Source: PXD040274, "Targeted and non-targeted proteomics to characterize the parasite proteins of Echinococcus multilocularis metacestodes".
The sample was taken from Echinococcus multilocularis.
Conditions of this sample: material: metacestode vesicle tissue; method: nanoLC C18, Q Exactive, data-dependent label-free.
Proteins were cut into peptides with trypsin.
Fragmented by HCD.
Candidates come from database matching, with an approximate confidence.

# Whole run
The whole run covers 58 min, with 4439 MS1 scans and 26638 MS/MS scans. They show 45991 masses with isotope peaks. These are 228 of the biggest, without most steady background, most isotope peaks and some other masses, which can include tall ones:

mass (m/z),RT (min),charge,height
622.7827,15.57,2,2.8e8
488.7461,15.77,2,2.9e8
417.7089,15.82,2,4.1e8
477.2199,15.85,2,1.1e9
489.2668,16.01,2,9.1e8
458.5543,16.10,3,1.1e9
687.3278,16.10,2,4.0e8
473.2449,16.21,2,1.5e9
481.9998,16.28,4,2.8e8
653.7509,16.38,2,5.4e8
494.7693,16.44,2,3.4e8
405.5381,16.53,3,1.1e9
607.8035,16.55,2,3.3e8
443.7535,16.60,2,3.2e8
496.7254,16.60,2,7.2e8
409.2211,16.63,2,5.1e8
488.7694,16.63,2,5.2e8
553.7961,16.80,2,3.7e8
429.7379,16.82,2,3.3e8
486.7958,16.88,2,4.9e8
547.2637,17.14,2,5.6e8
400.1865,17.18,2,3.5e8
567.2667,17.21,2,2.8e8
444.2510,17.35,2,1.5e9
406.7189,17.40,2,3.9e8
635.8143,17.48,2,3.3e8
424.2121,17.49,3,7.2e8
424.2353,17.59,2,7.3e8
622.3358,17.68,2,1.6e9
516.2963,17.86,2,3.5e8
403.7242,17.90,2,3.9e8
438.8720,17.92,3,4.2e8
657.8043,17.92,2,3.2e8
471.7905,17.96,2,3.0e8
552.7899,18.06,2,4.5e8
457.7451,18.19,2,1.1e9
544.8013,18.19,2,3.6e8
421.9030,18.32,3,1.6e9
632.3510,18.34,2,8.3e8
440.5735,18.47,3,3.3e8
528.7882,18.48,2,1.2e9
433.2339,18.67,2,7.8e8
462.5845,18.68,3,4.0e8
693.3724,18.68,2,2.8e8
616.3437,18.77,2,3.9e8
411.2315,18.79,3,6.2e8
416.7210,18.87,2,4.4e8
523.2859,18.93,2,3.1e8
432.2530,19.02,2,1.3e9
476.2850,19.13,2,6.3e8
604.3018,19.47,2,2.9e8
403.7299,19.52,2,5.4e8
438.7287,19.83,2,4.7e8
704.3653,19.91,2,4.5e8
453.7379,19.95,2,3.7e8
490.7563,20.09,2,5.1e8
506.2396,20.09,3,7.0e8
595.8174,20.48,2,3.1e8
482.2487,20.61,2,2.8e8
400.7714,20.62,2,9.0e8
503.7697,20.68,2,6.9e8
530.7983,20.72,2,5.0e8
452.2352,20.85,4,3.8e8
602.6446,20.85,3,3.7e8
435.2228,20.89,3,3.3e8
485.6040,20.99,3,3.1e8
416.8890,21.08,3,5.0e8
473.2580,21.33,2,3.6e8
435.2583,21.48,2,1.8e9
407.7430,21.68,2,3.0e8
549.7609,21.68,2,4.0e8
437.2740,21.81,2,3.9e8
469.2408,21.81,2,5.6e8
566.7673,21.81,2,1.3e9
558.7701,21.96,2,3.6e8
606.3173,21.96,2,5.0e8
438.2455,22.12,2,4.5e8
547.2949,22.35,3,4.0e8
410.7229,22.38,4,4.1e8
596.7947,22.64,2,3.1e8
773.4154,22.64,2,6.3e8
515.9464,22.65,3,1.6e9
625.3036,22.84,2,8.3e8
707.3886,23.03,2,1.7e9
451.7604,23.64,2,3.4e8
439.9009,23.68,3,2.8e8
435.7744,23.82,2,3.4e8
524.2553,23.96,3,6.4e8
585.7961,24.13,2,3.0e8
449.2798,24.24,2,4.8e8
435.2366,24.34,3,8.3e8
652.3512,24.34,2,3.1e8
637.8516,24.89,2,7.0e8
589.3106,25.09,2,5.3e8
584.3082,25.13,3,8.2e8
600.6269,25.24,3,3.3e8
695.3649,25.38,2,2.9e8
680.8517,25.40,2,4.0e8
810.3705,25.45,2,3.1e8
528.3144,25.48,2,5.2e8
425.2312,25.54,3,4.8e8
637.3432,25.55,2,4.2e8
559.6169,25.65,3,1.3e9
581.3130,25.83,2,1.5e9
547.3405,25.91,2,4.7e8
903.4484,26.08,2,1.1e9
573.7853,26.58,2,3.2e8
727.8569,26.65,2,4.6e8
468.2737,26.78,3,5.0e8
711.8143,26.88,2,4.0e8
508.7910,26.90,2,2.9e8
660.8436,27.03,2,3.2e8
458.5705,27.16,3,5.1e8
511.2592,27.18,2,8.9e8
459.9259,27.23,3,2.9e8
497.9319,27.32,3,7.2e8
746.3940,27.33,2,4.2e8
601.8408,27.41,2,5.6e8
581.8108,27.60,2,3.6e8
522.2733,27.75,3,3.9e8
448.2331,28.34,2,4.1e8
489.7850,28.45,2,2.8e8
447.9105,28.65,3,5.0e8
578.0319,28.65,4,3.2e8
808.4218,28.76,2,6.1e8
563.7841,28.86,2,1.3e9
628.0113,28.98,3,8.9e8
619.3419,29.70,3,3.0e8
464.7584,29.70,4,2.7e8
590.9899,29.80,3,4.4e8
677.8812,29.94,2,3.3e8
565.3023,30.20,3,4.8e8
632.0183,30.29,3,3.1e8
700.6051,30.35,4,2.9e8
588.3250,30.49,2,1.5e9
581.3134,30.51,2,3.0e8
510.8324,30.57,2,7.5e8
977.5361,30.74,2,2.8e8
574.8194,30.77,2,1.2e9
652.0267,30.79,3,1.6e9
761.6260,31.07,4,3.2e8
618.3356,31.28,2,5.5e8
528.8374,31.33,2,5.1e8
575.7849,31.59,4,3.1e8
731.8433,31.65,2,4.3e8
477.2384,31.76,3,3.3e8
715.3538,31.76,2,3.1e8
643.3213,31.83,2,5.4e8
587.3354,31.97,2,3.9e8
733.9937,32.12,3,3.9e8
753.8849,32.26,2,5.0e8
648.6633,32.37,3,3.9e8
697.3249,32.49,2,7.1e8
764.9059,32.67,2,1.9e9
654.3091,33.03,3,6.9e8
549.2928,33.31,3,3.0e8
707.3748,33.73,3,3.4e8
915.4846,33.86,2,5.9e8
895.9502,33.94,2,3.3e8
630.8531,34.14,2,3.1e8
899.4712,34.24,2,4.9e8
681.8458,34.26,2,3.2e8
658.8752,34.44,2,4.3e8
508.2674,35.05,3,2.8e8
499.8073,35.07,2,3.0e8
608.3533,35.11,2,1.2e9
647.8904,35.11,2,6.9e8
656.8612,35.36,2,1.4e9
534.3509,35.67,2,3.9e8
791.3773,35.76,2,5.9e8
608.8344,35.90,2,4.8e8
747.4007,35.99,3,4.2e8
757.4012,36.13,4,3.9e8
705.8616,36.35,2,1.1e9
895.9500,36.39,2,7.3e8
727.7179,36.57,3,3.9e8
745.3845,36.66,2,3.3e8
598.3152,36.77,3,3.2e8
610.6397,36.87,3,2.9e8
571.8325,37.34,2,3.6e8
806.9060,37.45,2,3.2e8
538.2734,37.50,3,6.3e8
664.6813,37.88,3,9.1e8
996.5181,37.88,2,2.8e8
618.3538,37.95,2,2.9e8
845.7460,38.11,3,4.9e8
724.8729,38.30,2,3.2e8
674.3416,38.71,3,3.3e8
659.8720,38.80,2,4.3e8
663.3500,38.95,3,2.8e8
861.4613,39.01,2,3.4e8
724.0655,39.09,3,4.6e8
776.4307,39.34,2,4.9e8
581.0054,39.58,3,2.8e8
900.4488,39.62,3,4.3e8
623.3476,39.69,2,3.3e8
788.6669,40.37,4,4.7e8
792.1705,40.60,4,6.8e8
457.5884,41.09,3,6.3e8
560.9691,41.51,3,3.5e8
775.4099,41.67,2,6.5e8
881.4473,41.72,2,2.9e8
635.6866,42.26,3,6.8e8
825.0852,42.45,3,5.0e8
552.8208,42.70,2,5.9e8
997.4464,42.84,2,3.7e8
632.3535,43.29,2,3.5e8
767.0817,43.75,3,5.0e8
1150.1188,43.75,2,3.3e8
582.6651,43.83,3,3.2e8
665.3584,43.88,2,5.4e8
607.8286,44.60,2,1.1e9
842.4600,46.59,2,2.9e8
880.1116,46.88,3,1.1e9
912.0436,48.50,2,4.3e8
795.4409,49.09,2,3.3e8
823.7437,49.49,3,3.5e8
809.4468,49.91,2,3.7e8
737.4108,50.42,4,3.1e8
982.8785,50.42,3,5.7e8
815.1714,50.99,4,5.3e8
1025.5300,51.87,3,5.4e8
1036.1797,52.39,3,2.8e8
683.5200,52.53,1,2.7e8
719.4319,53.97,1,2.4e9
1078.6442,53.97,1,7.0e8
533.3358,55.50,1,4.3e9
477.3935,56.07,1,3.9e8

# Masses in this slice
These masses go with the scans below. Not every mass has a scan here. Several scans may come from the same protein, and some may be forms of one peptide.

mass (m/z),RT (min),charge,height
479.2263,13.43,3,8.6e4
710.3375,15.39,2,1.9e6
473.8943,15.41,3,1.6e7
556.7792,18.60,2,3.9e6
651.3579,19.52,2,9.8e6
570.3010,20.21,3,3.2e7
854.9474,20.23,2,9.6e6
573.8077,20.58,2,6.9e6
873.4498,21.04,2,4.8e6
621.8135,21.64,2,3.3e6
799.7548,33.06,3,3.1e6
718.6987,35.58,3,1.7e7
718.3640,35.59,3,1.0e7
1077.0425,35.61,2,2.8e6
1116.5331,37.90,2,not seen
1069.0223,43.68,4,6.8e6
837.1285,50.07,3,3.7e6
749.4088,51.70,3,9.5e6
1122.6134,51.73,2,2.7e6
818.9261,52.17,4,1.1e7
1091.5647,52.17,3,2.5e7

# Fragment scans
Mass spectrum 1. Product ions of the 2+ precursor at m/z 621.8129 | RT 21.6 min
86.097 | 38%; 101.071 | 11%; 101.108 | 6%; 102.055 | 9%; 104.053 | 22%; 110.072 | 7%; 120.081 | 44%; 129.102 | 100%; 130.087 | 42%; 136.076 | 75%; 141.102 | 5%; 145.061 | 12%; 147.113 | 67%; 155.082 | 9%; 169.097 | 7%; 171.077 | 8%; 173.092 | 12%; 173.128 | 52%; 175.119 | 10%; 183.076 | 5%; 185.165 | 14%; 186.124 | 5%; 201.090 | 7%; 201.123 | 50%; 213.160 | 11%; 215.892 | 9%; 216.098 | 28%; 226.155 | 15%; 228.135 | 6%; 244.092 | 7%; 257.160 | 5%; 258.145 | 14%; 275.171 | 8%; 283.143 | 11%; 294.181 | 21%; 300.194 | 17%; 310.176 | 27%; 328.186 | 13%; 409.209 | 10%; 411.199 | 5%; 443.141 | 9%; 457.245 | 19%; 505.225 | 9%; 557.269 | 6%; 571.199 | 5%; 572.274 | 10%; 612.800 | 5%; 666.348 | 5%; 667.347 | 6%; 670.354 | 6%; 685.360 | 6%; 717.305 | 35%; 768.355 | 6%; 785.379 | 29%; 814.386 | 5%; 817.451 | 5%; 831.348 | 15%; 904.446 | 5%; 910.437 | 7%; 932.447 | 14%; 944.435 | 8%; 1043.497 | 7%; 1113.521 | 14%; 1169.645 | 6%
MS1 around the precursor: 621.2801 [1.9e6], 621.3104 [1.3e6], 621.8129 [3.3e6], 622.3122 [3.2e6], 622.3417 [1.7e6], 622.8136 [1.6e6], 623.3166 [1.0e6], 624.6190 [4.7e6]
Match: KGNQELDFYK with an M+1 precursor, probability 0.99
Annotation: y1-H2O = 129.102; imm Y = 136.076; y1 = 147.113; imm F = 120.081; y1-NH3 = 130.087; imm L/I = 86.097; b7 = 785.379; y2 = 310.176; y3 = 457.245; b8 = 932.447; y9 = 1113.521; b3-NH3 = 283.143; imm Q = 101.071; y4 = 572.274; imm E = 102.055; b2-NH3 = 169.097; b6 = 670.354; a1 = 101.108; b7-NH3 = 768.355; y5 = 685.360; b5 = 557.269; y5-H2O = 667.347; b2 = 186.124; prec-NH3(2+) = 612.800; b4-NH3 = 411.199

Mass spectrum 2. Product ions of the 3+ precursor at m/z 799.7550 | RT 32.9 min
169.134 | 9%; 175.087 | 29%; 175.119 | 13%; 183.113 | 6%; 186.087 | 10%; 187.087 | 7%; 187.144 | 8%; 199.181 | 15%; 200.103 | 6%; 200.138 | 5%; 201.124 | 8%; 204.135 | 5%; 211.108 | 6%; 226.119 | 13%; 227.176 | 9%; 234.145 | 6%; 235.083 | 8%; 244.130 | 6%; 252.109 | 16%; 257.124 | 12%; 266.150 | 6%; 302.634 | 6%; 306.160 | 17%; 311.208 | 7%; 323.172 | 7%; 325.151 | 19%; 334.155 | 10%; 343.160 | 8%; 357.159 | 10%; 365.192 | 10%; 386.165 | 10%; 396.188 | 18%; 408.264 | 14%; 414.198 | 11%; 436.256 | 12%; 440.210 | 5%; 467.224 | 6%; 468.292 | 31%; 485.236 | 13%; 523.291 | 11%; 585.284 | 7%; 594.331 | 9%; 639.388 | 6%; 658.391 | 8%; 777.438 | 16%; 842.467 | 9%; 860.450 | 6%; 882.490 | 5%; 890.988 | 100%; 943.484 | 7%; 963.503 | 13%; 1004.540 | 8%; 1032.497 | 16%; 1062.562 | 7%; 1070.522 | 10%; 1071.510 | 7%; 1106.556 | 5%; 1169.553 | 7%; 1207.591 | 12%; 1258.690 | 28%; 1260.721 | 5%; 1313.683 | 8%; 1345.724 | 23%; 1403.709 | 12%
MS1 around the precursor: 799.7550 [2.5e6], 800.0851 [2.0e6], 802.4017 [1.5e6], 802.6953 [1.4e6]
Match: EVNAAMPPAGISPVVADTAHPPVR with an M+1 precursor, probability 0.99
Annotation: y18(2+) = 890.988; y4 = 468.292; y12 = 1258.690; y13 = 1345.724; b3-H2O = 325.151; b4-H2O = 396.188; y7 = 777.438; y1 = 175.119; int. PAG = 226.119; y9 = 963.503; b5 = 485.236; int. NAA = 257.124; int. PPAGI = 436.256; b4 = 414.198; int. PPAGIS = 523.291; int. NA = 186.087; y17(2+) = 842.467; a2 = 201.124; b3 = 343.160; y10 = 1062.562; int. PPAG = 323.172; int. PPA = 266.150; b2-H2O = 211.108; b5-H2O = 467.224

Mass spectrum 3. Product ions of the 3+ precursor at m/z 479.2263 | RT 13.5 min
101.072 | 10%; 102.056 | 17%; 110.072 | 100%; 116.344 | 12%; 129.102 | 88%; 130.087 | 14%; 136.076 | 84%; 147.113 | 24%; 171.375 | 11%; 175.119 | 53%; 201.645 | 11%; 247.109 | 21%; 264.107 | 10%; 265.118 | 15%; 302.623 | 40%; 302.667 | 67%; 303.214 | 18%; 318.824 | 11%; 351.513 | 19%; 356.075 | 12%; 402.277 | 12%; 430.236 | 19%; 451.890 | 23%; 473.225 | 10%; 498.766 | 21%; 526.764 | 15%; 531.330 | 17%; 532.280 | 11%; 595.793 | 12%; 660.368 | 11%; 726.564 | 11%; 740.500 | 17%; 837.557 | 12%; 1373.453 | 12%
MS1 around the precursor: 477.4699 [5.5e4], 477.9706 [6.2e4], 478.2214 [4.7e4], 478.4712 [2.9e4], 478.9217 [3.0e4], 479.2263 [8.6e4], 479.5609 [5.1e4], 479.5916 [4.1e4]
Match: EYM[Oxidation]HAQEEVKR, probability 0.99
Annotation: imm H = 110.072; imm Y = 136.076; y1 = 175.119; y8(2+) = 498.766; y7(2+) = 430.236; y2 = 303.214; a1 = 102.056; y4 = 531.330; a2 = 265.118; y3(2+) = 201.645; y5 = 660.368; prec-H2O(3+) = 473.225; imm Q = 101.072

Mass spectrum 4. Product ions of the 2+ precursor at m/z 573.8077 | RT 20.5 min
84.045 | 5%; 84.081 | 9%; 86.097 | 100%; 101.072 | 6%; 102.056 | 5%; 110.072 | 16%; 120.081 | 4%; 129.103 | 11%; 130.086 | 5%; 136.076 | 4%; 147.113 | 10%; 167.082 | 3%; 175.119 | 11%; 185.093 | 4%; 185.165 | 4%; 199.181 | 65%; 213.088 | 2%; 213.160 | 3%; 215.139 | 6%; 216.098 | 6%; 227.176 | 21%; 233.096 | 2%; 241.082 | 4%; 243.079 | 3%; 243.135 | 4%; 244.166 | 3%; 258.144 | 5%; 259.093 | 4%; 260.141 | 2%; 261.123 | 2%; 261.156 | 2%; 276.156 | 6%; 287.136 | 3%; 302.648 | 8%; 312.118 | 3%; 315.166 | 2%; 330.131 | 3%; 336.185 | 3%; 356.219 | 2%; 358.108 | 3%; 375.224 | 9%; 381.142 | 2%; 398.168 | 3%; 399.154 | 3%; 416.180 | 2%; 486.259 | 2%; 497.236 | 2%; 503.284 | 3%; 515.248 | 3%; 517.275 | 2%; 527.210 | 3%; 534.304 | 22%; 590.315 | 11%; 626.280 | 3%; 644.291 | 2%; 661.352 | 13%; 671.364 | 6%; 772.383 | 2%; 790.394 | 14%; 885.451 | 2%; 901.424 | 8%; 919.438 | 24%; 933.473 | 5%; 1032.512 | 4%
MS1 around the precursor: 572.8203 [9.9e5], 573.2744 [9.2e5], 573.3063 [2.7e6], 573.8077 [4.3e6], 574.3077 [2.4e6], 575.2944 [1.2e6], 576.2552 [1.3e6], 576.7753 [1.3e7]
Match: LLEEASQVEK with an M+1 precursor, probability 0.99
Annotation: imm L/I = 86.097; a2 = 199.181; y8 = 919.438; b2 = 227.176; y7 = 790.394; y6 = 661.352; y1-H2O = 129.103; y5 = 590.315; y1 = 147.113; y3 = 375.224; imm K-NH3 = 84.081; y8-H2O = 901.424; int. LE-CO = 215.139; imm Q = 101.072; int. SQ = 216.098; y2 = 276.156; y2-H2O = 258.144; imm E = 102.056; imm E-H2O = 84.045; y1-NH3 = 130.086; int. EE = 259.093; int. LE = 243.135; y9 = 1032.512; int. EE-H2O = 241.082; y4 = 503.284; int. EEA-H2O = 312.118; int. ASQ = 287.136; int. EEA = 330.131; int. EASQ = 416.180; y7-H2O = 772.383; y4-NH3 = 486.259; b3 = 356.219; int. SQV = 315.166

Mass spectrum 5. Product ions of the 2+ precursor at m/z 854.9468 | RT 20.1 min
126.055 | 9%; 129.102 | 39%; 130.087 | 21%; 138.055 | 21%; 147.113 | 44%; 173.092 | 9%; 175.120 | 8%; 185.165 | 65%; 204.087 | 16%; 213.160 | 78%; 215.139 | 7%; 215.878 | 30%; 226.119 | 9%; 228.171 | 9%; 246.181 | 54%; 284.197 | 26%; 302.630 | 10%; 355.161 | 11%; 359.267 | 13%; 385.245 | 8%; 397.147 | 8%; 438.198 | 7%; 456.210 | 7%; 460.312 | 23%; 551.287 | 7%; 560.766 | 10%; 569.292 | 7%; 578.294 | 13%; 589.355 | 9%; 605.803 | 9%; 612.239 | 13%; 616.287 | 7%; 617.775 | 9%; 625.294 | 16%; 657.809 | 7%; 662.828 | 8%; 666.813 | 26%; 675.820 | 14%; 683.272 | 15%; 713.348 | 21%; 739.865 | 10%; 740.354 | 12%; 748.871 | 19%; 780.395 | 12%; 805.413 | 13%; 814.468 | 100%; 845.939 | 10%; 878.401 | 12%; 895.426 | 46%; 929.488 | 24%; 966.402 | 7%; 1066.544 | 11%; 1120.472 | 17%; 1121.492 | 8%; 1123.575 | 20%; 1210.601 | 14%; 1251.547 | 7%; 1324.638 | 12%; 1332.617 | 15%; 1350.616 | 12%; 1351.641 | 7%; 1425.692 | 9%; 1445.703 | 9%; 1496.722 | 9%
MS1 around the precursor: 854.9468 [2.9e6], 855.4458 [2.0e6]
Match: VLATNSGHDPQETIVK, probability 0.99
Annotation: y7 = 814.468; b2 = 213.160; a2 = 185.165; y2 = 246.181; b9 = 895.426; y1 = 147.113; y1-H2O = 129.102; b13-H2O(2+) = 666.813; b3 = 284.197; y8 = 929.488; y4 = 460.312; y1-NH3 = 130.087; y13(2+) = 713.348; y10 = 1123.575; y14(2+) = 748.871; b12(2+) = 625.294; b13-H2O = 1332.617; b13(2+) = 675.820; y11 = 1210.601; y15(2+) = 805.413; y3 = 359.267; b9-NH3 = 878.401; y12 = 1324.638; b13 = 1350.616; y14-NH3(2+) = 740.354; b8 = 780.395; y9 = 1066.544; int. PQE = 355.161; y14-H2O(2+) = 739.865; prec-H2O(2+) = 845.939; b11(2+) = 560.766; y5 = 589.355; y13 = 1425.692; int. AT = 173.092; y11(2+) = 605.803; y14 = 1496.722; b14-H2O = 1445.703; int. PQ = 226.119; y2-H2O = 228.171; b4 = 385.245; int. SGHD = 397.147; y12(2+) = 662.828; b12-H2O(2+) = 616.287; int. TI = 215.139; b6-NH3 = 569.292; int. PQET = 456.210

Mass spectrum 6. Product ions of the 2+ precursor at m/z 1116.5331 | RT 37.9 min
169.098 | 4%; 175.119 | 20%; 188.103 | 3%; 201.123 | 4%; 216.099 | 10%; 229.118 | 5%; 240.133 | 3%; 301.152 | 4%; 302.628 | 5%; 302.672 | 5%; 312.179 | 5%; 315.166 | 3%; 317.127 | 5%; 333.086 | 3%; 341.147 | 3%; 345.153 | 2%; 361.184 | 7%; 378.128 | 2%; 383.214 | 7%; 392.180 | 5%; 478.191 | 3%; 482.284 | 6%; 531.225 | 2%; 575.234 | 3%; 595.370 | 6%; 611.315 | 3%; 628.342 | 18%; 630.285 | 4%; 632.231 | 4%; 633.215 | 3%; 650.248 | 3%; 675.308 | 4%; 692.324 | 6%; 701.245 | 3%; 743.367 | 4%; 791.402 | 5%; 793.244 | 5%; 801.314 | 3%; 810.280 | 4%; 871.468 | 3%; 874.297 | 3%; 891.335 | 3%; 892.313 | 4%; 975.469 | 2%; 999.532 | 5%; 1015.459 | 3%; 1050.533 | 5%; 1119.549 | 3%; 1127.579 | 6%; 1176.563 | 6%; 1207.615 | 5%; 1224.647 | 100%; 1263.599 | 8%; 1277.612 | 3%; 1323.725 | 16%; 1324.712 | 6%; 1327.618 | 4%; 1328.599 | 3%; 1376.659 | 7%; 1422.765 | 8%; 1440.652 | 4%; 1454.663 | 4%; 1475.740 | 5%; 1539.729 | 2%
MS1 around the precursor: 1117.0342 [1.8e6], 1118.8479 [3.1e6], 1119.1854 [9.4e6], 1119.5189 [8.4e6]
Match: NTFDDGC[Carbamidomethyl]VVPGAGAFEIVAHR, probability 0.99
Annotation: y12 = 1224.647; y1 = 175.119; y13 = 1323.725; b2 = 216.099; y14 = 1422.765; y3 = 383.214; y11 = 1127.579; y4 = 482.284; y5 = 595.370; y9 = 999.532; int. GC[Carbamidomethyl]V = 317.127; b7-NH3 = 793.244; y12-NH3 = 1207.615; y2 = 312.179; b6-H2O = 632.231; b8-NH3 = 892.313; b7 = 810.280; b6-NH3 = 633.215; y7 = 871.468; int. DGC[Carbamidomethyl] = 333.086; b4 = 478.191; a2 = 188.103; b8-H2O = 891.335; b6 = 650.248; int. FDD = 378.128; b3-H2O = 345.153
Probable co-eluting peptide: DLYSNVVLSGGSTM[Oxidation]YPGIADR (2+, m/z 1116.03): b2 = 229.118; y3 = 361.184; b3 = 392.180; y6 = 628.342; b6 = 692.324; y7 = 791.402

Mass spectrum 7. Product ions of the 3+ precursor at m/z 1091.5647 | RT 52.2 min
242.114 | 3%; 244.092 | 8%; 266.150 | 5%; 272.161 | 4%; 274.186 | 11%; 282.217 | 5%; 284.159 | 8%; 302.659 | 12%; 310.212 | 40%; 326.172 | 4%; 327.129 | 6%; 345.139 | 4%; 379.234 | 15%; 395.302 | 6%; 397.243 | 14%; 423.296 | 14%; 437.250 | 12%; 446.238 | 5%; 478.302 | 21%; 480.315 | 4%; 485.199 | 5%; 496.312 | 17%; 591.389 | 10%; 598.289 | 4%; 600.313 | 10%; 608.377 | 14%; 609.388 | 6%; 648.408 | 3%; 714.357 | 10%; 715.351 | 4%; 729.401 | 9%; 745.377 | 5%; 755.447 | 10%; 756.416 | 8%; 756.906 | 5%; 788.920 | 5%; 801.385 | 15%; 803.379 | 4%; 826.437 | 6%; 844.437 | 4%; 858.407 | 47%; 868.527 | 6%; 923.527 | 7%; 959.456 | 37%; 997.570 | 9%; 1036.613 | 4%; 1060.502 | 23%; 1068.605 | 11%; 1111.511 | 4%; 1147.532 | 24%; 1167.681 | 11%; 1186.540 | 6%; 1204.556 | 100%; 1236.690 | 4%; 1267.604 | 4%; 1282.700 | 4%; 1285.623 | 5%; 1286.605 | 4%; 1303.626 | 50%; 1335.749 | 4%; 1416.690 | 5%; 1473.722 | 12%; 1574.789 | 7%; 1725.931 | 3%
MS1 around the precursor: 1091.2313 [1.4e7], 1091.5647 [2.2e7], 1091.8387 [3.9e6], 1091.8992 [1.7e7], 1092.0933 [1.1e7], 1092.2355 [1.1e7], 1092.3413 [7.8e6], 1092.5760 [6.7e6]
Match: SVPLVIGQFLEAVDQTTGIVGSTTGSNYYVR with an M+1 precursor, probability 0.90; else SVPLVIGQFLEAVDQ[Deamidated]TTGIVGSTTGSNYYVR, probability 0.10
The extra dalton could be deamidation or an isotope peak.
Annotation, assuming the first: y11 = 1204.556; y12 = 1303.626; y7 = 858.407; int. VPL = 310.212; y8 = 959.456; y10 = 1147.532; y9 = 1060.502; b5-H2O = 478.302; b5 = 496.312; b4-H2O = 379.234; y6 = 801.385; int. PLVI = 423.296; b4 = 397.243; int. PLVIGQ = 608.377; y3 = 437.250; y14 = 1473.722; y2 = 274.186; y4 = 600.313; b6-H2O = 591.389; y5 = 714.357; int. DQ = 244.092; b3 = 284.159; y15 = 1574.789; b9-H2O = 923.527; int. DQT-H2O = 327.129; y11-H2O = 1186.540; b6 = 609.388; y12-H2O = 1285.623; b3-H2O = 266.150; int. IGQF = 446.238; b12-H2O = 1236.690; int. DQT = 345.139; int. TGI = 272.161; y12-NH3 = 1286.605; int. PLVIG = 480.315; b10-H2O = 1036.613; b13-H2O = 1335.749; b7-H2O = 648.408

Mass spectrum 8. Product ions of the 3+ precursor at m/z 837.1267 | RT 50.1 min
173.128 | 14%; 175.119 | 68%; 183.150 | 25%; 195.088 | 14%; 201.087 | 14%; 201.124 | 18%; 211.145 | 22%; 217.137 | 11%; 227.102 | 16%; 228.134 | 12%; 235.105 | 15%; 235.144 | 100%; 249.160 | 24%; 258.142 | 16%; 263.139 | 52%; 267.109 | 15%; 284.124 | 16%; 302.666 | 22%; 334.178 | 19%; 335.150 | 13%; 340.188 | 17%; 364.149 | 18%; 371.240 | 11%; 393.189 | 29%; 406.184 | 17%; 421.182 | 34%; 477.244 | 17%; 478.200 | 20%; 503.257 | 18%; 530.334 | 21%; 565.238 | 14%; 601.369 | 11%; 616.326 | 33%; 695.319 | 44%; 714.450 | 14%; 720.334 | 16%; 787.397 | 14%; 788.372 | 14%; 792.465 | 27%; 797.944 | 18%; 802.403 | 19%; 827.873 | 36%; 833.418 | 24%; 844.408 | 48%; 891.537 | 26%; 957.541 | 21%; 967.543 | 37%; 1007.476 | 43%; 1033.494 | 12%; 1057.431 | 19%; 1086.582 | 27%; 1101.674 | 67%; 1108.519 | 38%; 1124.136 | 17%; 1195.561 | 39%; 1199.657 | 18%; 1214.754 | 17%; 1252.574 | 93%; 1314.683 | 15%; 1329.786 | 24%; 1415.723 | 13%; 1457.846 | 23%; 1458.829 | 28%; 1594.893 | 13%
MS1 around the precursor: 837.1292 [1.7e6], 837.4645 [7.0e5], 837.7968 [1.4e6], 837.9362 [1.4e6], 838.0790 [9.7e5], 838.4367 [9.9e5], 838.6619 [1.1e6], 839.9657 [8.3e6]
Match: VYAELPELHQDLPIVYVLLER, probability 0.99
Annotation: a2 = 235.144; y1 = 175.119; y9 = 1101.674; b2 = 263.139; y16(2+) = 967.543; y6 = 792.465; y7 = 891.537; y11 = 1329.786; y12 = 1457.846; y4 = 530.334; b3 = 334.178; b7 = 802.403; y10 = 1214.754; y19(2+) = 1124.136; int. ELP = 340.188; int. PELHQD = 720.334; y13 = 1594.893
Probable co-eluting peptide: TGVTDLENELAELIR (2+, m/z 836.94): y5 = 601.369; y6 = 714.450; y8 = 957.541; y9 = 1086.582

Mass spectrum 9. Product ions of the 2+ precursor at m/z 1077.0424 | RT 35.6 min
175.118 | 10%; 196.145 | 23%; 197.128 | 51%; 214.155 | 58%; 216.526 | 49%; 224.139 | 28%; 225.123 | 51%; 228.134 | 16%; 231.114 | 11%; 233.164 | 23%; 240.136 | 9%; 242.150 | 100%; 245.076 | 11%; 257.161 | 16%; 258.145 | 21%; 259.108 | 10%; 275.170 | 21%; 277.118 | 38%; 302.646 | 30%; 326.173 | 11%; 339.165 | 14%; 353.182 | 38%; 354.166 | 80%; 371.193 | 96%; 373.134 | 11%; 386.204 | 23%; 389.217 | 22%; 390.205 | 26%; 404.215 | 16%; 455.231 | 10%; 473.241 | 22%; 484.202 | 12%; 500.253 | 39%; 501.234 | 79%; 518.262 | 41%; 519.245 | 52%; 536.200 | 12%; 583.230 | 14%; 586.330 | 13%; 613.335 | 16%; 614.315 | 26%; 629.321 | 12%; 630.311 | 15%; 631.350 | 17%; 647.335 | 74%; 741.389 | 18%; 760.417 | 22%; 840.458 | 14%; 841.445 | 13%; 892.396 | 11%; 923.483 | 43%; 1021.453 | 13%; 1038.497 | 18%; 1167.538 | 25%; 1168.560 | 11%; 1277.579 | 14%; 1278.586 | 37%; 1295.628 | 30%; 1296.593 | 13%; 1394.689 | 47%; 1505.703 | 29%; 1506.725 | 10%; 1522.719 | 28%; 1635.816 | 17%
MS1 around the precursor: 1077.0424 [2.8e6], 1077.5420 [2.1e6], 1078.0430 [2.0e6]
Match: QLEFIQVQEDYIKDEQK, probability 0.99
Annotation: b2 = 242.150; b3 = 371.193; b3-NH3 = 354.166; b4-NH3 = 501.234; y5 = 647.335; a2 = 214.155; y4 = 519.245; b2-NH3 = 225.123; y11 = 1394.689; y7 = 923.483; b4 = 518.262; b4-H2O = 500.253; int. EF = 277.118; b3-H2O = 353.182; y10-NH3 = 1278.586; y10 = 1295.628; y12-NH3 = 1505.703; y12 = 1522.719; b2-H2O = 224.139; b5-NH3 = 614.315; int. LEF = 390.205; y9 = 1167.538; y3-H2O = 386.204; int. FIQ = 389.217; y6 = 760.417; y2 = 275.170; y2-NH3 = 258.145; y8 = 1038.497; b6-H2O = 741.389; y13 = 1635.816; b5 = 631.350; y2-H2O = 257.161; y3 = 404.215; b5-H2O = 613.335; int. QV = 228.134; y5-NH3 = 630.311; y10-H2O = 1277.579; b7-H2O = 840.458; b7-NH3 = 841.445; y5-H2O = 629.321; int. QEDY = 536.200; int. QED = 373.134; int. ED = 245.076; b12 = 1506.725; int. EF-H2O = 259.108

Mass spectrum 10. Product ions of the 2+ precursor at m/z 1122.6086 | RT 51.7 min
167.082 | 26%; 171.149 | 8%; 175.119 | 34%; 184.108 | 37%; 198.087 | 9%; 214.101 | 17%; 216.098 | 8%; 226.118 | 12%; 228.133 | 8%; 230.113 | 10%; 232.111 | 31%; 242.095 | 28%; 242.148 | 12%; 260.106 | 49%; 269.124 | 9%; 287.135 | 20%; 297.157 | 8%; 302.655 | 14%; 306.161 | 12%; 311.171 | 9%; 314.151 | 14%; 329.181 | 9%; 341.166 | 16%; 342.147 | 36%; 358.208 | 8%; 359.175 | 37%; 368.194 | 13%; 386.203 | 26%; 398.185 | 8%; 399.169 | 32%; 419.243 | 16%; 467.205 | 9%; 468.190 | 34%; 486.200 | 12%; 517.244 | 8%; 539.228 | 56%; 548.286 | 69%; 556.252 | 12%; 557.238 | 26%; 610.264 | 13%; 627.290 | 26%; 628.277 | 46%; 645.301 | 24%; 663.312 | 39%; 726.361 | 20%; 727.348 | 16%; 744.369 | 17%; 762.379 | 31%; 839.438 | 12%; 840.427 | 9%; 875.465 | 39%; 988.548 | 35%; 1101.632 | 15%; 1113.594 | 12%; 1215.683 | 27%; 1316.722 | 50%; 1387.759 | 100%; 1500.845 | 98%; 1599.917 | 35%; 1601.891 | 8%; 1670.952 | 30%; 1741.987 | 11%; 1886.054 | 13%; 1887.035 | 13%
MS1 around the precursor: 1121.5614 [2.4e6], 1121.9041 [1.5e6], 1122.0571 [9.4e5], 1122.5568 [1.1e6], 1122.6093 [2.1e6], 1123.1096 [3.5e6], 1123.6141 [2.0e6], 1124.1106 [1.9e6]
Match: QMVGSAAVIATNLLLVDEIMR, probability 0.99
Annotation: y12 = 1387.759; y13 = 1500.845; y4 = 548.286; y11 = 1316.722; b2 = 260.106; b7-NH3 = 628.277; y7 = 875.465; y5 = 663.312; b3 = 359.175; b3-NH3 = 342.147; y14 = 1599.917; y8 = 988.548; y1 = 175.119; b4-NH3 = 399.169; a2 = 232.111; y6 = 762.379; y15 = 1670.952; b2-H2O = 242.095; y10 = 1215.683; b6-NH3 = 557.238; b7-H2O = 627.290; b7 = 645.301; b8-H2O = 726.361; int. ATN = 287.135; b8 = 744.369; b3-H2O = 341.166; y3 = 419.243; b8-NH3 = 727.348; y9 = 1101.632; y18 = 1886.054; b5-NH3 = 486.200; y2 = 306.161; b9-H2O = 839.438; b6-H2O = 556.252; prec-H2O(2+) = 1113.594; int. AAV = 242.148; y16 = 1741.987; int. SAA = 230.113; b9-NH3 = 840.427; int. TN-H2O = 198.087; int. ATN-H2O = 269.124; int. TNL = 329.181; int. TNL-H2O = 311.171; int. NL = 228.133; b4-H2O = 398.185; int. TN = 216.098

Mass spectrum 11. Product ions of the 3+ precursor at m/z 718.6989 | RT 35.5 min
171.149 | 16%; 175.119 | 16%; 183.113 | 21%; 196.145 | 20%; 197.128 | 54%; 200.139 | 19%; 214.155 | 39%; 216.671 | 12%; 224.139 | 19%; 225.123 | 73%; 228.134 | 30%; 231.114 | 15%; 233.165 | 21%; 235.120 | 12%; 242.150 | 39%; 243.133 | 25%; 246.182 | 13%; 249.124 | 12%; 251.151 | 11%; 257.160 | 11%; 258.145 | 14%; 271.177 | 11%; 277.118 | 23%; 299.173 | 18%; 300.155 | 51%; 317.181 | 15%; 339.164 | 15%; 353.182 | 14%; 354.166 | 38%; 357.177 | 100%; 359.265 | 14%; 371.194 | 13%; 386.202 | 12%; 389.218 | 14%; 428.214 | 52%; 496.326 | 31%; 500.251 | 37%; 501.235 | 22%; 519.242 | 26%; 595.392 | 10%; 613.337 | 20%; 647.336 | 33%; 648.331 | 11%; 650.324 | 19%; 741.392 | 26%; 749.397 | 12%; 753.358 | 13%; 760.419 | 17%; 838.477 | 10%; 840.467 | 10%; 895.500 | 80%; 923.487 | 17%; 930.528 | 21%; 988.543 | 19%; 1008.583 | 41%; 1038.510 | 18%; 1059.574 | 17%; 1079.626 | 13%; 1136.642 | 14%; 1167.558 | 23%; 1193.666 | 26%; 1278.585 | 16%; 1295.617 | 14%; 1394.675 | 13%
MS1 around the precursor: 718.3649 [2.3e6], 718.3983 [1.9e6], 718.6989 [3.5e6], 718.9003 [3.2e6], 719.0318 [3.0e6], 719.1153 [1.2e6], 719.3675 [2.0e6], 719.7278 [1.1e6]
Match: QLEFIQVQEDYIKDEQK with an M+1 precursor, probability 0.99
Annotation: int. VQE = 357.177; b2-NH3 = 225.123; b2 = 242.150; a2 = 214.155; b3-NH3 = 354.166; b4-H2O = 500.251; y5 = 647.336; b6-H2O = 741.392; y4 = 519.242; y9 = 1167.558; b4-NH3 = 501.235; b5-H2O = 613.337; b2-H2O = 224.139; y8 = 1038.510; y7 = 923.487; y6 = 760.419; y10-NH3 = 1278.585; y2-NH3 = 258.145; int. FIQ = 389.218; y10 = 1295.617; b3-H2O = 353.182; b3 = 371.194; y12-NH3(2+) = 753.358; y11 = 1394.675; y3-H2O = 386.202; y2-H2O = 257.160; b7-H2O = 840.467

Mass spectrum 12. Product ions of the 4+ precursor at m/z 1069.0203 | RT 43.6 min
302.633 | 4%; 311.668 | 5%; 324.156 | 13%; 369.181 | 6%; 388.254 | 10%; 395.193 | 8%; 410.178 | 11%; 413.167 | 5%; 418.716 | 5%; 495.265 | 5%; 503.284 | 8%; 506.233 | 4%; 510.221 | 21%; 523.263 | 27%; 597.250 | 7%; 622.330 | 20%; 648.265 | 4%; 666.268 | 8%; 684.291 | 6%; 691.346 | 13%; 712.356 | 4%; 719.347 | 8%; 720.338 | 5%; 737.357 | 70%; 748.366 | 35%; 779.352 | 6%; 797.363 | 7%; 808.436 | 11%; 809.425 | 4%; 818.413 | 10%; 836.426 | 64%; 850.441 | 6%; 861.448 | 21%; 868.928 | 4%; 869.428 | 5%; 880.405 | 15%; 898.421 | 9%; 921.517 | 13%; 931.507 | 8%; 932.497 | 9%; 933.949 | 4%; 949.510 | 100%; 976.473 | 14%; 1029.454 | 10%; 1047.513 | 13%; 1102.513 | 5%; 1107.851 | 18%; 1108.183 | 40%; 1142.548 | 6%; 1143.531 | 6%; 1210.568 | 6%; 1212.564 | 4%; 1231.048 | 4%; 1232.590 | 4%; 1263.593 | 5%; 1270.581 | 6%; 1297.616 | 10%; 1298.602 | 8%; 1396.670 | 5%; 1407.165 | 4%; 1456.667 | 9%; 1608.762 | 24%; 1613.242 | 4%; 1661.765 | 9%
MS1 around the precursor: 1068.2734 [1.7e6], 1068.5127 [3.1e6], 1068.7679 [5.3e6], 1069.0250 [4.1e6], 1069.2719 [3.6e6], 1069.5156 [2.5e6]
Match: HSNALVDVLPPEADSSITMLQ[Deamidated]ADEKPDVSYADIGGMDLQK with an M+2 precursor, probability 0.45; else HSNALVDVLPPEADSSITMLQADEKPDVSYADIGGMDLQK with an M+3 precursor, probability 0.45
The extra dalton could be deamidation or an isotope peak.
Annotation, assuming the first: b9 = 949.510; b7 = 737.357; b8 = 836.426; y31(3+) = 1108.183; y7 = 748.366; b5 = 523.263; y15 = 1608.762; int. PPEAD = 510.221; y8 = 861.448; b6 = 622.330; y9 = 976.473; a9 = 921.517; y10 = 1047.513; int. PPE = 324.156; y6 = 691.346; b4 = 410.178; a8 = 808.436; y3 = 388.254; y12 = 1297.616; b8-H2O = 818.413; y31(2+) = 1661.765; int. PPEA = 395.193; b9-H2O = 931.507; y4 = 503.284; b7-H2O = 719.347; int. PPEADS = 597.250; b7(2+) = 369.181; y11 = 1210.568; y23(2+) = 1263.593; y16(2+) isotope = 869.428; a5 = 495.265; b7-NH3 = 720.338; y13 = 1396.670; b6(2+) = 311.668; b8(2+) = 418.716; int. PEAD = 413.167; y30(2+) = 1613.242; b5-NH3 = 506.233; y16(2+) = 868.928; y26(2+) = 1407.165

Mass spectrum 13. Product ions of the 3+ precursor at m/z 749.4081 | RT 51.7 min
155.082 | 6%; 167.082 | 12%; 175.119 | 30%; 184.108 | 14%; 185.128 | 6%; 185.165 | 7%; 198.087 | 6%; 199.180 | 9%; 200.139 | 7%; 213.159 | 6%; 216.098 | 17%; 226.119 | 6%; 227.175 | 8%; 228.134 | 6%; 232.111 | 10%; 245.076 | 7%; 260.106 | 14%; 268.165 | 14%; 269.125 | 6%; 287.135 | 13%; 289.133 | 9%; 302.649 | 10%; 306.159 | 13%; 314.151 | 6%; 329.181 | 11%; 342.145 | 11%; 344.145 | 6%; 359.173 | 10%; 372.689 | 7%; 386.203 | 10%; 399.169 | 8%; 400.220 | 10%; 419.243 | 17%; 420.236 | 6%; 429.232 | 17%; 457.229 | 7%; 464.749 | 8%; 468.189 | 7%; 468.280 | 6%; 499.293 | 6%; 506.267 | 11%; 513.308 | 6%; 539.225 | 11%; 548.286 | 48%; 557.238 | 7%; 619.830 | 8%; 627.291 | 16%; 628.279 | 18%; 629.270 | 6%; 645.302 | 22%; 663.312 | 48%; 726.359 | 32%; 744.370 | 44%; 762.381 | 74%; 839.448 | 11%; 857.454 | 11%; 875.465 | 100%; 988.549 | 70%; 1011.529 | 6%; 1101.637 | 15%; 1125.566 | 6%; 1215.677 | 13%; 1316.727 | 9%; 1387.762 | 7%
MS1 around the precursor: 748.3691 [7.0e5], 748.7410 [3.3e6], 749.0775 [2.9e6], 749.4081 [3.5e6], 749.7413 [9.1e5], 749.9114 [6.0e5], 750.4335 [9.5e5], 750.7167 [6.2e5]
Match: QMVGSAAVIATNLLLVDEIMR with an M+2 precursor, probability 0.99
Annotation: y7 = 875.465; y6 = 762.381; y8 = 988.549; y4 = 548.286; y5 = 663.312; b8 = 744.370; b8-H2O = 726.359; y1 = 175.119; b7 = 645.302; b7-NH3 = 628.279; y7-H2O(2+) = 429.232; y3 = 419.243; int. TN = 216.098; b7-H2O = 627.291; y9 = 1101.637; b2 = 260.106; y10 = 1215.677; int. ATN = 287.135; y2 = 306.159; b9 = 857.454; b9-H2O = 839.448; b3-NH3 = 342.145; int. TNL = 329.181; b3 = 359.173; a2 = 232.111; int. IATN = 400.220; y2-NH3 = 289.133; y11 = 1316.727; int. LL-CO = 199.180; int. LL = 227.175; b4-NH3 = 399.169; int. NL-CO = 200.139; int. VI-CO = 185.165; y6-H2O(2+) = 372.689; y12 = 1387.762; int. LVDE = 457.229; b6-NH3 = 557.238; int. DE = 245.076; int. VDE = 344.145; int. VI = 213.159; int. ATN-H2O = 269.125; b11-H2O = 1011.529; int. TN-H2O = 198.087; int. IA = 185.128; int. NL = 228.134; b12-H2O = 1125.566

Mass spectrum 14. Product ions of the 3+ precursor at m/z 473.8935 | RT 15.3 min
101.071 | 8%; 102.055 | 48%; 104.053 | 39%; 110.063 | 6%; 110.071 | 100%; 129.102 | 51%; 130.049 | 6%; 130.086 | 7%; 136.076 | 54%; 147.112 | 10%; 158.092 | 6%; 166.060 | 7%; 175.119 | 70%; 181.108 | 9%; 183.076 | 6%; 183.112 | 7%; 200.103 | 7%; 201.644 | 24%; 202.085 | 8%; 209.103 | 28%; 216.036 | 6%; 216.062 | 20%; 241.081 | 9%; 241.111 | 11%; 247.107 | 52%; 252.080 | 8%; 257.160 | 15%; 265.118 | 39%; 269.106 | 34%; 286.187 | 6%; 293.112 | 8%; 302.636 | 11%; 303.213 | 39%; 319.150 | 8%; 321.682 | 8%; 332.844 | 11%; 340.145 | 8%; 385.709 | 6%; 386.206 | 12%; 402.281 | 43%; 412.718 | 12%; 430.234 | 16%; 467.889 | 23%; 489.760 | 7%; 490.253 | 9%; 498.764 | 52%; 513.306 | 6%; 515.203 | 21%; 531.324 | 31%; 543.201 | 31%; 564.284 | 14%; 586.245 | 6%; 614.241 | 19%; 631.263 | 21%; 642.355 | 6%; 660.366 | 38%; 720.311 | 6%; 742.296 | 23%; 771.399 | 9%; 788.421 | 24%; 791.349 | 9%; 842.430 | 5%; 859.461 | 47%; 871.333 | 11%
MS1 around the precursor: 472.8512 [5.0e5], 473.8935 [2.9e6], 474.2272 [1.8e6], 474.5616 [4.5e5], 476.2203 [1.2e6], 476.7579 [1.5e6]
Relative to scan 3, this peptide measures about 16.00 Da lighter. Shared peaks include that scan's y1, y2, y3(2+), y4, y5, y7(2+) and y8(2+).
Match: EYMHAQEEVKR, probability 0.99
Annotation: imm H = 110.071; y1 = 175.119; imm Y = 136.076; y8(2+) = 498.764; a1 = 102.055; y7 = 859.461; y3 = 402.281; y2 = 303.213; imm M = 104.053; a2 = 265.118; y5 = 660.366; int. MH = 269.106; y4 = 531.324; b4-H2O = 543.201; int. HA = 209.103; y3(2+) = 201.644; y6 = 788.421; b6-H2O = 742.296; prec-H2O(3+) = 467.889; b5-H2O = 614.241; y7(2+) = 430.234; y4-H2O(2+) = 257.160; y9(2+) = 564.284; y6-NH3(2+) = 386.206; b7-H2O = 871.333; y8(3+) = 332.844; int. MH-CO = 241.111; int. HA-CO = 181.108; y8-NH3(2+) = 490.253; y6-NH3 = 771.399; y5-H2O(2+) = 321.682; b2 = 293.112; int. MHA = 340.145; imm Q = 101.071; int. AQ = 200.103; y8-H2O(2+) = 489.760; y5-H2O = 642.355; y1-NH3 = 158.092; y6-H2O(2+) = 385.709; y2-NH3 = 286.187; y7-NH3 = 842.430

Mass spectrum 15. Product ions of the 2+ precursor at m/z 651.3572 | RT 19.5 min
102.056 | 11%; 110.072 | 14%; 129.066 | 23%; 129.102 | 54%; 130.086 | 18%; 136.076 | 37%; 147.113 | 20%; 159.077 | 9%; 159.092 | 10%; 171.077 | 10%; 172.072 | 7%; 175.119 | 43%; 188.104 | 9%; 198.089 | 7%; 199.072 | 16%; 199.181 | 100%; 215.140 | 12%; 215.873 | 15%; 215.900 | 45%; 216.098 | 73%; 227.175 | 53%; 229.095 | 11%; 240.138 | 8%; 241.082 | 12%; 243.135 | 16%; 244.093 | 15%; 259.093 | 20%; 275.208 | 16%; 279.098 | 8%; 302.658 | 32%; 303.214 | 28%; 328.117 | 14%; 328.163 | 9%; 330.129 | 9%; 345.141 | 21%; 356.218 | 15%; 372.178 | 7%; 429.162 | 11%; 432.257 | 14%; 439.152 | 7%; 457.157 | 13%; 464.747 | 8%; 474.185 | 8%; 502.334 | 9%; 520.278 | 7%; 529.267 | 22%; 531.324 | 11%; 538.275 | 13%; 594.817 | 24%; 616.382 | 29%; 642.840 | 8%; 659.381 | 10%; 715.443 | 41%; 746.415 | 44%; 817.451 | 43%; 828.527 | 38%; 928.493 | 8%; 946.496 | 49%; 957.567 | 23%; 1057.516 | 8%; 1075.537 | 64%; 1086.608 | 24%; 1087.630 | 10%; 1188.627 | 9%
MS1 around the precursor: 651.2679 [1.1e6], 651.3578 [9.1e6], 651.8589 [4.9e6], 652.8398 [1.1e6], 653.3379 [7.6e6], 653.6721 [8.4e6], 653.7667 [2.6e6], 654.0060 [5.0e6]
Match: LLEEASQVEKR, probability 0.99
Annotation: a2 = 199.181; int. SQ = 216.098; y9 = 1075.537; b2 = 227.175; y8 = 946.496; y6 = 746.415; y7 = 817.451; y1 = 175.119; y2 = 303.214; y10(2+) = 594.817; y9-H2O(2+) = 529.267; int. EE = 259.093; int. LE = 243.135; b3 = 356.218; y3 = 432.257; y9(2+) = 538.275; int. LE-CO = 215.140; int. EE-H2O = 241.082; imm E = 102.056; y4 = 531.324; y5 = 659.381; int. SQ-CO = 188.104; y10 = 1188.627; int. EEA = 330.129; int. AS = 159.077; y8-H2O(2+) = 464.747; prec-NH3(2+) = 642.840; y8-H2O = 928.493; int. SQ-H2O = 198.089; int. LEE = 372.178

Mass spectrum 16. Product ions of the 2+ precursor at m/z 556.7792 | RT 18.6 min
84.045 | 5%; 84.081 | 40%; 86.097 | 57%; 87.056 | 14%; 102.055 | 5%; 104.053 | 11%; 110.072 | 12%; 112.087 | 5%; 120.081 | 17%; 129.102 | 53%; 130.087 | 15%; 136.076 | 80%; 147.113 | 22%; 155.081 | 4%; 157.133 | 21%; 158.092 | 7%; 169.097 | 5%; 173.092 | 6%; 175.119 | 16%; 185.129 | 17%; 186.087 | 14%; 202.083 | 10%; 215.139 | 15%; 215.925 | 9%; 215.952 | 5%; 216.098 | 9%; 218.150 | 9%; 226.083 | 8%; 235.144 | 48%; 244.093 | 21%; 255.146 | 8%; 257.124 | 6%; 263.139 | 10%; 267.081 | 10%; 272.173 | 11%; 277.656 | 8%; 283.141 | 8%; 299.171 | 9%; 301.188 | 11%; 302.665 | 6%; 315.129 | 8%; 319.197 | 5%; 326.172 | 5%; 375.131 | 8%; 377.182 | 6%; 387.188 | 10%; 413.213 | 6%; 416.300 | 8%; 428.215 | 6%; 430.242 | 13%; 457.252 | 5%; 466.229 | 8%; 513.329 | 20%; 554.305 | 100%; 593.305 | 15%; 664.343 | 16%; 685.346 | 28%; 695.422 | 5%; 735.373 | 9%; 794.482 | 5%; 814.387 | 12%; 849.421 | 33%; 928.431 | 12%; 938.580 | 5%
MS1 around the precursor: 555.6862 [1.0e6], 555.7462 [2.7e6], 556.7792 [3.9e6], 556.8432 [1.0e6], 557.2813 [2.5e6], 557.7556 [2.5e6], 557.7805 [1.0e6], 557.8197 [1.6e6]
Match: LANEMPANPR, probability 0.99
Annotation: y5 = 554.305; imm L/I = 86.097; y6 = 685.346; a2 = 157.133; b2 = 185.129; y1 = 175.119; imm N = 87.056; y8 = 928.431; y7 = 814.387; y2 = 272.173; imm M = 104.053; b3 = 299.171; int. NEM = 375.131; y2-NH3 = 255.146; y5(2+) = 277.656; int. PAN = 283.141; int. ANE = 315.129; y1-NH3 = 158.092; b4 = 428.215; imm E = 102.055; imm E-H2O = 84.045; y4 = 457.252; imm R-NH3 = 112.087

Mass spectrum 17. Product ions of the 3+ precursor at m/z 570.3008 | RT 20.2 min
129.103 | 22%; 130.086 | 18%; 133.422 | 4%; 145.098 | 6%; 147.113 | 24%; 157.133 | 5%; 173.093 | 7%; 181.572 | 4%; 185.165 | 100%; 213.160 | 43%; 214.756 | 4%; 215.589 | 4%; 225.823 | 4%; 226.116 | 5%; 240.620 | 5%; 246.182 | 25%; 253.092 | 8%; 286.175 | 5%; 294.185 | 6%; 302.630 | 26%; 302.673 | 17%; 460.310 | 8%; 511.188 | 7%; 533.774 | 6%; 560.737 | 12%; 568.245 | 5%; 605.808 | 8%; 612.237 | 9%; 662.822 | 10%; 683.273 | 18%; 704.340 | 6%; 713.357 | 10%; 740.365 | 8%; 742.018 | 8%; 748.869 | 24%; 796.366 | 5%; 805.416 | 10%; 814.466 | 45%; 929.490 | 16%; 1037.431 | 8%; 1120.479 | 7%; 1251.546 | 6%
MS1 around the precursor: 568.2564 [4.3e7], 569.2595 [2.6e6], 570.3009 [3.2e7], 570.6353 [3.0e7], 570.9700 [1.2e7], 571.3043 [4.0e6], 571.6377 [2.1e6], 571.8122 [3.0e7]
Same neutral mass as scan 5, in a different charge state and at about the same time. Recurring here: scan 5's y4, y7, y8, y11(2+), y12(2+), y13(2+), y14(2+) and y15(2+).
Match: VLATNSGHDPQETIVK, probability 0.99
Annotation: a2 = 185.165; y7 = 814.466; b2 = 213.160; y2 = 246.182; y14(2+) = 748.869; y1 = 147.113; y1-H2O = 129.103; y1-NH3 = 130.086; y8 = 929.490; y13(2+) = 713.357; y12(2+) = 662.822; y15(2+) = 805.416; int. HD = 253.092; y14-NH3(2+) = 740.365; y11(2+) = 605.808; y4 = 460.310; int. AT = 173.093; y9(2+) = 533.774; int. AT-CO = 145.098; y13-H2O(2+) = 704.340; y5-H2O(2+) = 286.175

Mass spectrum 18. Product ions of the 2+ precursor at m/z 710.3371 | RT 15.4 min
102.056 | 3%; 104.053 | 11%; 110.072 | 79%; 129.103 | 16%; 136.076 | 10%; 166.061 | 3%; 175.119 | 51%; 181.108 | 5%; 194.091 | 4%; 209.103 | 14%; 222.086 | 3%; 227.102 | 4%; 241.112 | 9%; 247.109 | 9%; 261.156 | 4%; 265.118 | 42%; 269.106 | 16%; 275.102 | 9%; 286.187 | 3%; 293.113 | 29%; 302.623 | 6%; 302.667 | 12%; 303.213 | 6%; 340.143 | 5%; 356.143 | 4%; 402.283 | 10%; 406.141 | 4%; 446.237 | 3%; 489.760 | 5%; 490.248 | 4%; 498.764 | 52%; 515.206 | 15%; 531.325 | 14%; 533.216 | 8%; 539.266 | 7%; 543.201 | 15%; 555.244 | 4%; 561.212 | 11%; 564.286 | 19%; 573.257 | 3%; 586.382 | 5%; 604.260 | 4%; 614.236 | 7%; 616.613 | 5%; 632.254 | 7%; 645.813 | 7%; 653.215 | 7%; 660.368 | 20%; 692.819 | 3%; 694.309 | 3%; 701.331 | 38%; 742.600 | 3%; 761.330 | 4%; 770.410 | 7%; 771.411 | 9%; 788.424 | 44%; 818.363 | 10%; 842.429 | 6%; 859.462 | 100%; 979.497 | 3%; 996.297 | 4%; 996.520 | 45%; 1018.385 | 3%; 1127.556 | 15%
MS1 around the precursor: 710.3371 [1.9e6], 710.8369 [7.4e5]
Same neutral mass as scan 14, in a different charge state and at about the same time. The peaks in common include that scan's y2, y3, y4, y5, y6, y7, y8(2+) and y9(2+).
Match: EYMHAQEEVKR, probability 0.99
Annotation: y7 = 859.462; imm H = 110.072; y8(2+) = 498.764; y1 = 175.119; y8 = 996.520; y6 = 788.424; a2 = 265.118; prec-H2O(2+) = 701.331; b2 = 293.113; y5 = 660.368; y9(2+) = 564.286; int. MH = 269.106; b4-H2O = 543.201; y9 = 1127.556; y4 = 531.325; int. HA = 209.103; b4 = 561.212; imm M = 104.053; y3 = 402.283; imm Y = 136.076; b2-H2O = 275.102; int. MH-CO = 241.112; a4 = 533.216; b5-H2O = 614.236; y6-H2O = 770.410; y10(2+) = 645.813; b5 = 632.254; y2 = 303.213; y7-NH3 = 842.429; int. MHA = 340.143; int. HA-CO = 181.108; y8-H2O(2+) = 489.760; b3-H2O = 406.141; y8-NH3(2+) = 490.248; y8-NH3 = 979.497; b8 = 1018.385; y2-NH3 = 286.187; a1 = 102.056

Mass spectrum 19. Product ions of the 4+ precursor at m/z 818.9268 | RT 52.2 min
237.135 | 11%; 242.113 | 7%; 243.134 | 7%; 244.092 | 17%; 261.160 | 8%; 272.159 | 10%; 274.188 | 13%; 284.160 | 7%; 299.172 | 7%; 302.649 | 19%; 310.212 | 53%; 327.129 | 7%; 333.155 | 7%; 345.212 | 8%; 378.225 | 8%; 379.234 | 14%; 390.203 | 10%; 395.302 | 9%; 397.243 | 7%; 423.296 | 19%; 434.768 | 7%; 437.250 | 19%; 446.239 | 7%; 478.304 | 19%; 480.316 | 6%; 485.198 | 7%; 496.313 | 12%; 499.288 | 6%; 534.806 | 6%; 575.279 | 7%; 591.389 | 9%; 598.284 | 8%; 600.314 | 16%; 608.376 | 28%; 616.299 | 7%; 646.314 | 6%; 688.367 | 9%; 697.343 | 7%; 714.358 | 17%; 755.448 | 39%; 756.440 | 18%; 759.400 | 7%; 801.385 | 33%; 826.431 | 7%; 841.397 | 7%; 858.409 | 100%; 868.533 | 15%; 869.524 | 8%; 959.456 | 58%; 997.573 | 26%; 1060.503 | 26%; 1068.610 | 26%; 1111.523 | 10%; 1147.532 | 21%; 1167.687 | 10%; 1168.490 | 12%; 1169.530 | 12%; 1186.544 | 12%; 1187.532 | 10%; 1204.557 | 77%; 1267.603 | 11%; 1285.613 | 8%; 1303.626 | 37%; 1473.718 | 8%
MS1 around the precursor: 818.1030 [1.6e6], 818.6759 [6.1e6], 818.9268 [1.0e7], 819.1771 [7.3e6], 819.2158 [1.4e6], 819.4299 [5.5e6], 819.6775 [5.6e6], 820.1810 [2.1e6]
Match: SVPLVIGQFLEAVDQTTGIVGSTTGSNYYVR with an M+1 precursor, probability 0.95
Annotation: y7 = 858.409; y11 = 1204.557; y8 = 959.456; int. VPL = 310.212; y12 = 1303.626; y6 = 801.385; int. PLVIGQ = 608.376; y9 = 1060.503; y10 = 1147.532; int. PLVI = 423.296; b5-H2O = 478.304; y3 = 437.250; int. DQ = 244.092; y5 = 714.358; y4 = 600.314; b4-H2O = 379.234; y2 = 274.188; y11-H2O = 1186.544; b5 = 496.313; y11-NH3 = 1187.532; int. FLE = 390.203; int. TGI = 272.159; b6-H2O = 591.389; y14 = 1473.718; int. FL = 261.160; y12-H2O = 1285.613; b3 = 284.160; int. LE = 243.134; b4 = 397.243; int. GQF = 333.155; int. IGQ = 299.172; int. IGQF = 446.239; int. PLVIG = 480.316

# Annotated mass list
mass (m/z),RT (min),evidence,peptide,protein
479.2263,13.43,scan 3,EYM[Oxidation]HAQEEVKR,26S proteasome regulatory subunit 6B (A0A087W186)
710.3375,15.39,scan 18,EYMHAQEEVKR,26S proteasome regulatory subunit 6B (A0A087W186)
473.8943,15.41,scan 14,EYMHAQEEVKR,26S proteasome regulatory subunit 6B (A0A087W186)
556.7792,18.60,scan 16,LANEMPANPR,Programmed cell death protein 4 (A0A068Y7G5)
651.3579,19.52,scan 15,LLEEASQVEKR,T complex protein 1 subunit zeta (A0A077RCZ4)
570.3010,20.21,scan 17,VLATNSGHDPQETIVK,T complex protein 1 subunit zeta (A0A077RCZ4)
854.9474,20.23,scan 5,VLATNSGHDPQETIVK,T complex protein 1 subunit zeta (A0A077RCZ4)
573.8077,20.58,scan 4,LLEEASQVEK with an M+1 precursor,T complex protein 1 subunit zeta (A0A077RCZ4)
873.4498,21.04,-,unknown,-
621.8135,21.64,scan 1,KGNQELDFYK with an M+1 precursor,26S proteasome regulatory subunit 6B (A0A087W186)
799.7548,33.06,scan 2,EVNAAMPPAGISPVVADTAHPPVR with an M+1 precursor,Programmed cell death protein 4 (A0A068Y7G5)
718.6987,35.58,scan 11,QLEFIQVQEDYIKDEQK with an M+1 precursor,26S proteasome regulatory subunit 6B (A0A087W186)
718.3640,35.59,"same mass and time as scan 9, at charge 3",QLEFIQVQEDYIKDEQK,26S proteasome regulatory subunit 6B (A0A087W186)
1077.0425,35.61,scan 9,QLEFIQVQEDYIKDEQK,26S proteasome regulatory subunit 6B (A0A087W186)
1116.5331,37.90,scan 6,NTFDDGC[Carbamidomethyl]VVPGAGAFEIVAHR,T complex protein 1 subunit zeta (A0A077RCZ4)
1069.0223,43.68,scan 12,HSNALVDVLPPEADSSITMLQ[Deamidated]ADEKPDVSYADIGGMDLQK with an M+2 precursor (uncertain),26S proteasome regulatory subunit 6B (A0A087W186)
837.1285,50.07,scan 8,VYAELPELHQDLPIVYVLLER,Programmed cell death protein 4 (A0A068Y7G5)
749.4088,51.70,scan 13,QMVGSAAVIATNLLLVDEIMR with an M+2 precursor,T complex protein 1 subunit zeta (A0A077RCZ4)
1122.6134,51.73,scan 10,QMVGSAAVIATNLLLVDEIMR,T complex protein 1 subunit zeta (A0A077RCZ4)
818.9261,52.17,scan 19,SVPLVIGQFLEAVDQTTGIVGSTTGSNYYVR with an M+1 precursor,26S proteasome regulatory subunit 6B (A0A087W186)
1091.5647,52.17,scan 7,SVPLVIGQFLEAVDQTTGIVGSTTGSNYYVR with an M+1 precursor,26S proteasome regulatory subunit 6B (A0A087W186)

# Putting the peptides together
- Scans 1, 3, 7, 9, 11, 12, 14, 18 and 19: 5 peptides of 26S proteasome regulatory subunit 6B (EmuJ_000223000, A0A087W186). These scans cover residues 47-63, 68-78, 81-111, 132-171 and 406-415 of its 415 residues.
- Scans 2, 8 and 16: 3 peptides of Programmed cell death protein 4 (EmuJ_000802600, A0A068Y7G5). These scans cover residues 249-272, 435-455 and 470-479 of its 498 residues.
- Scans 4, 5, 6, 10, 13, 15 and 17: 5 peptides of T complex protein 1 subunit zeta (EmuJ_000140900, A0A077RCZ4). These scans cover residues 409-429, 459-485 and 519-539 of its 547 residues.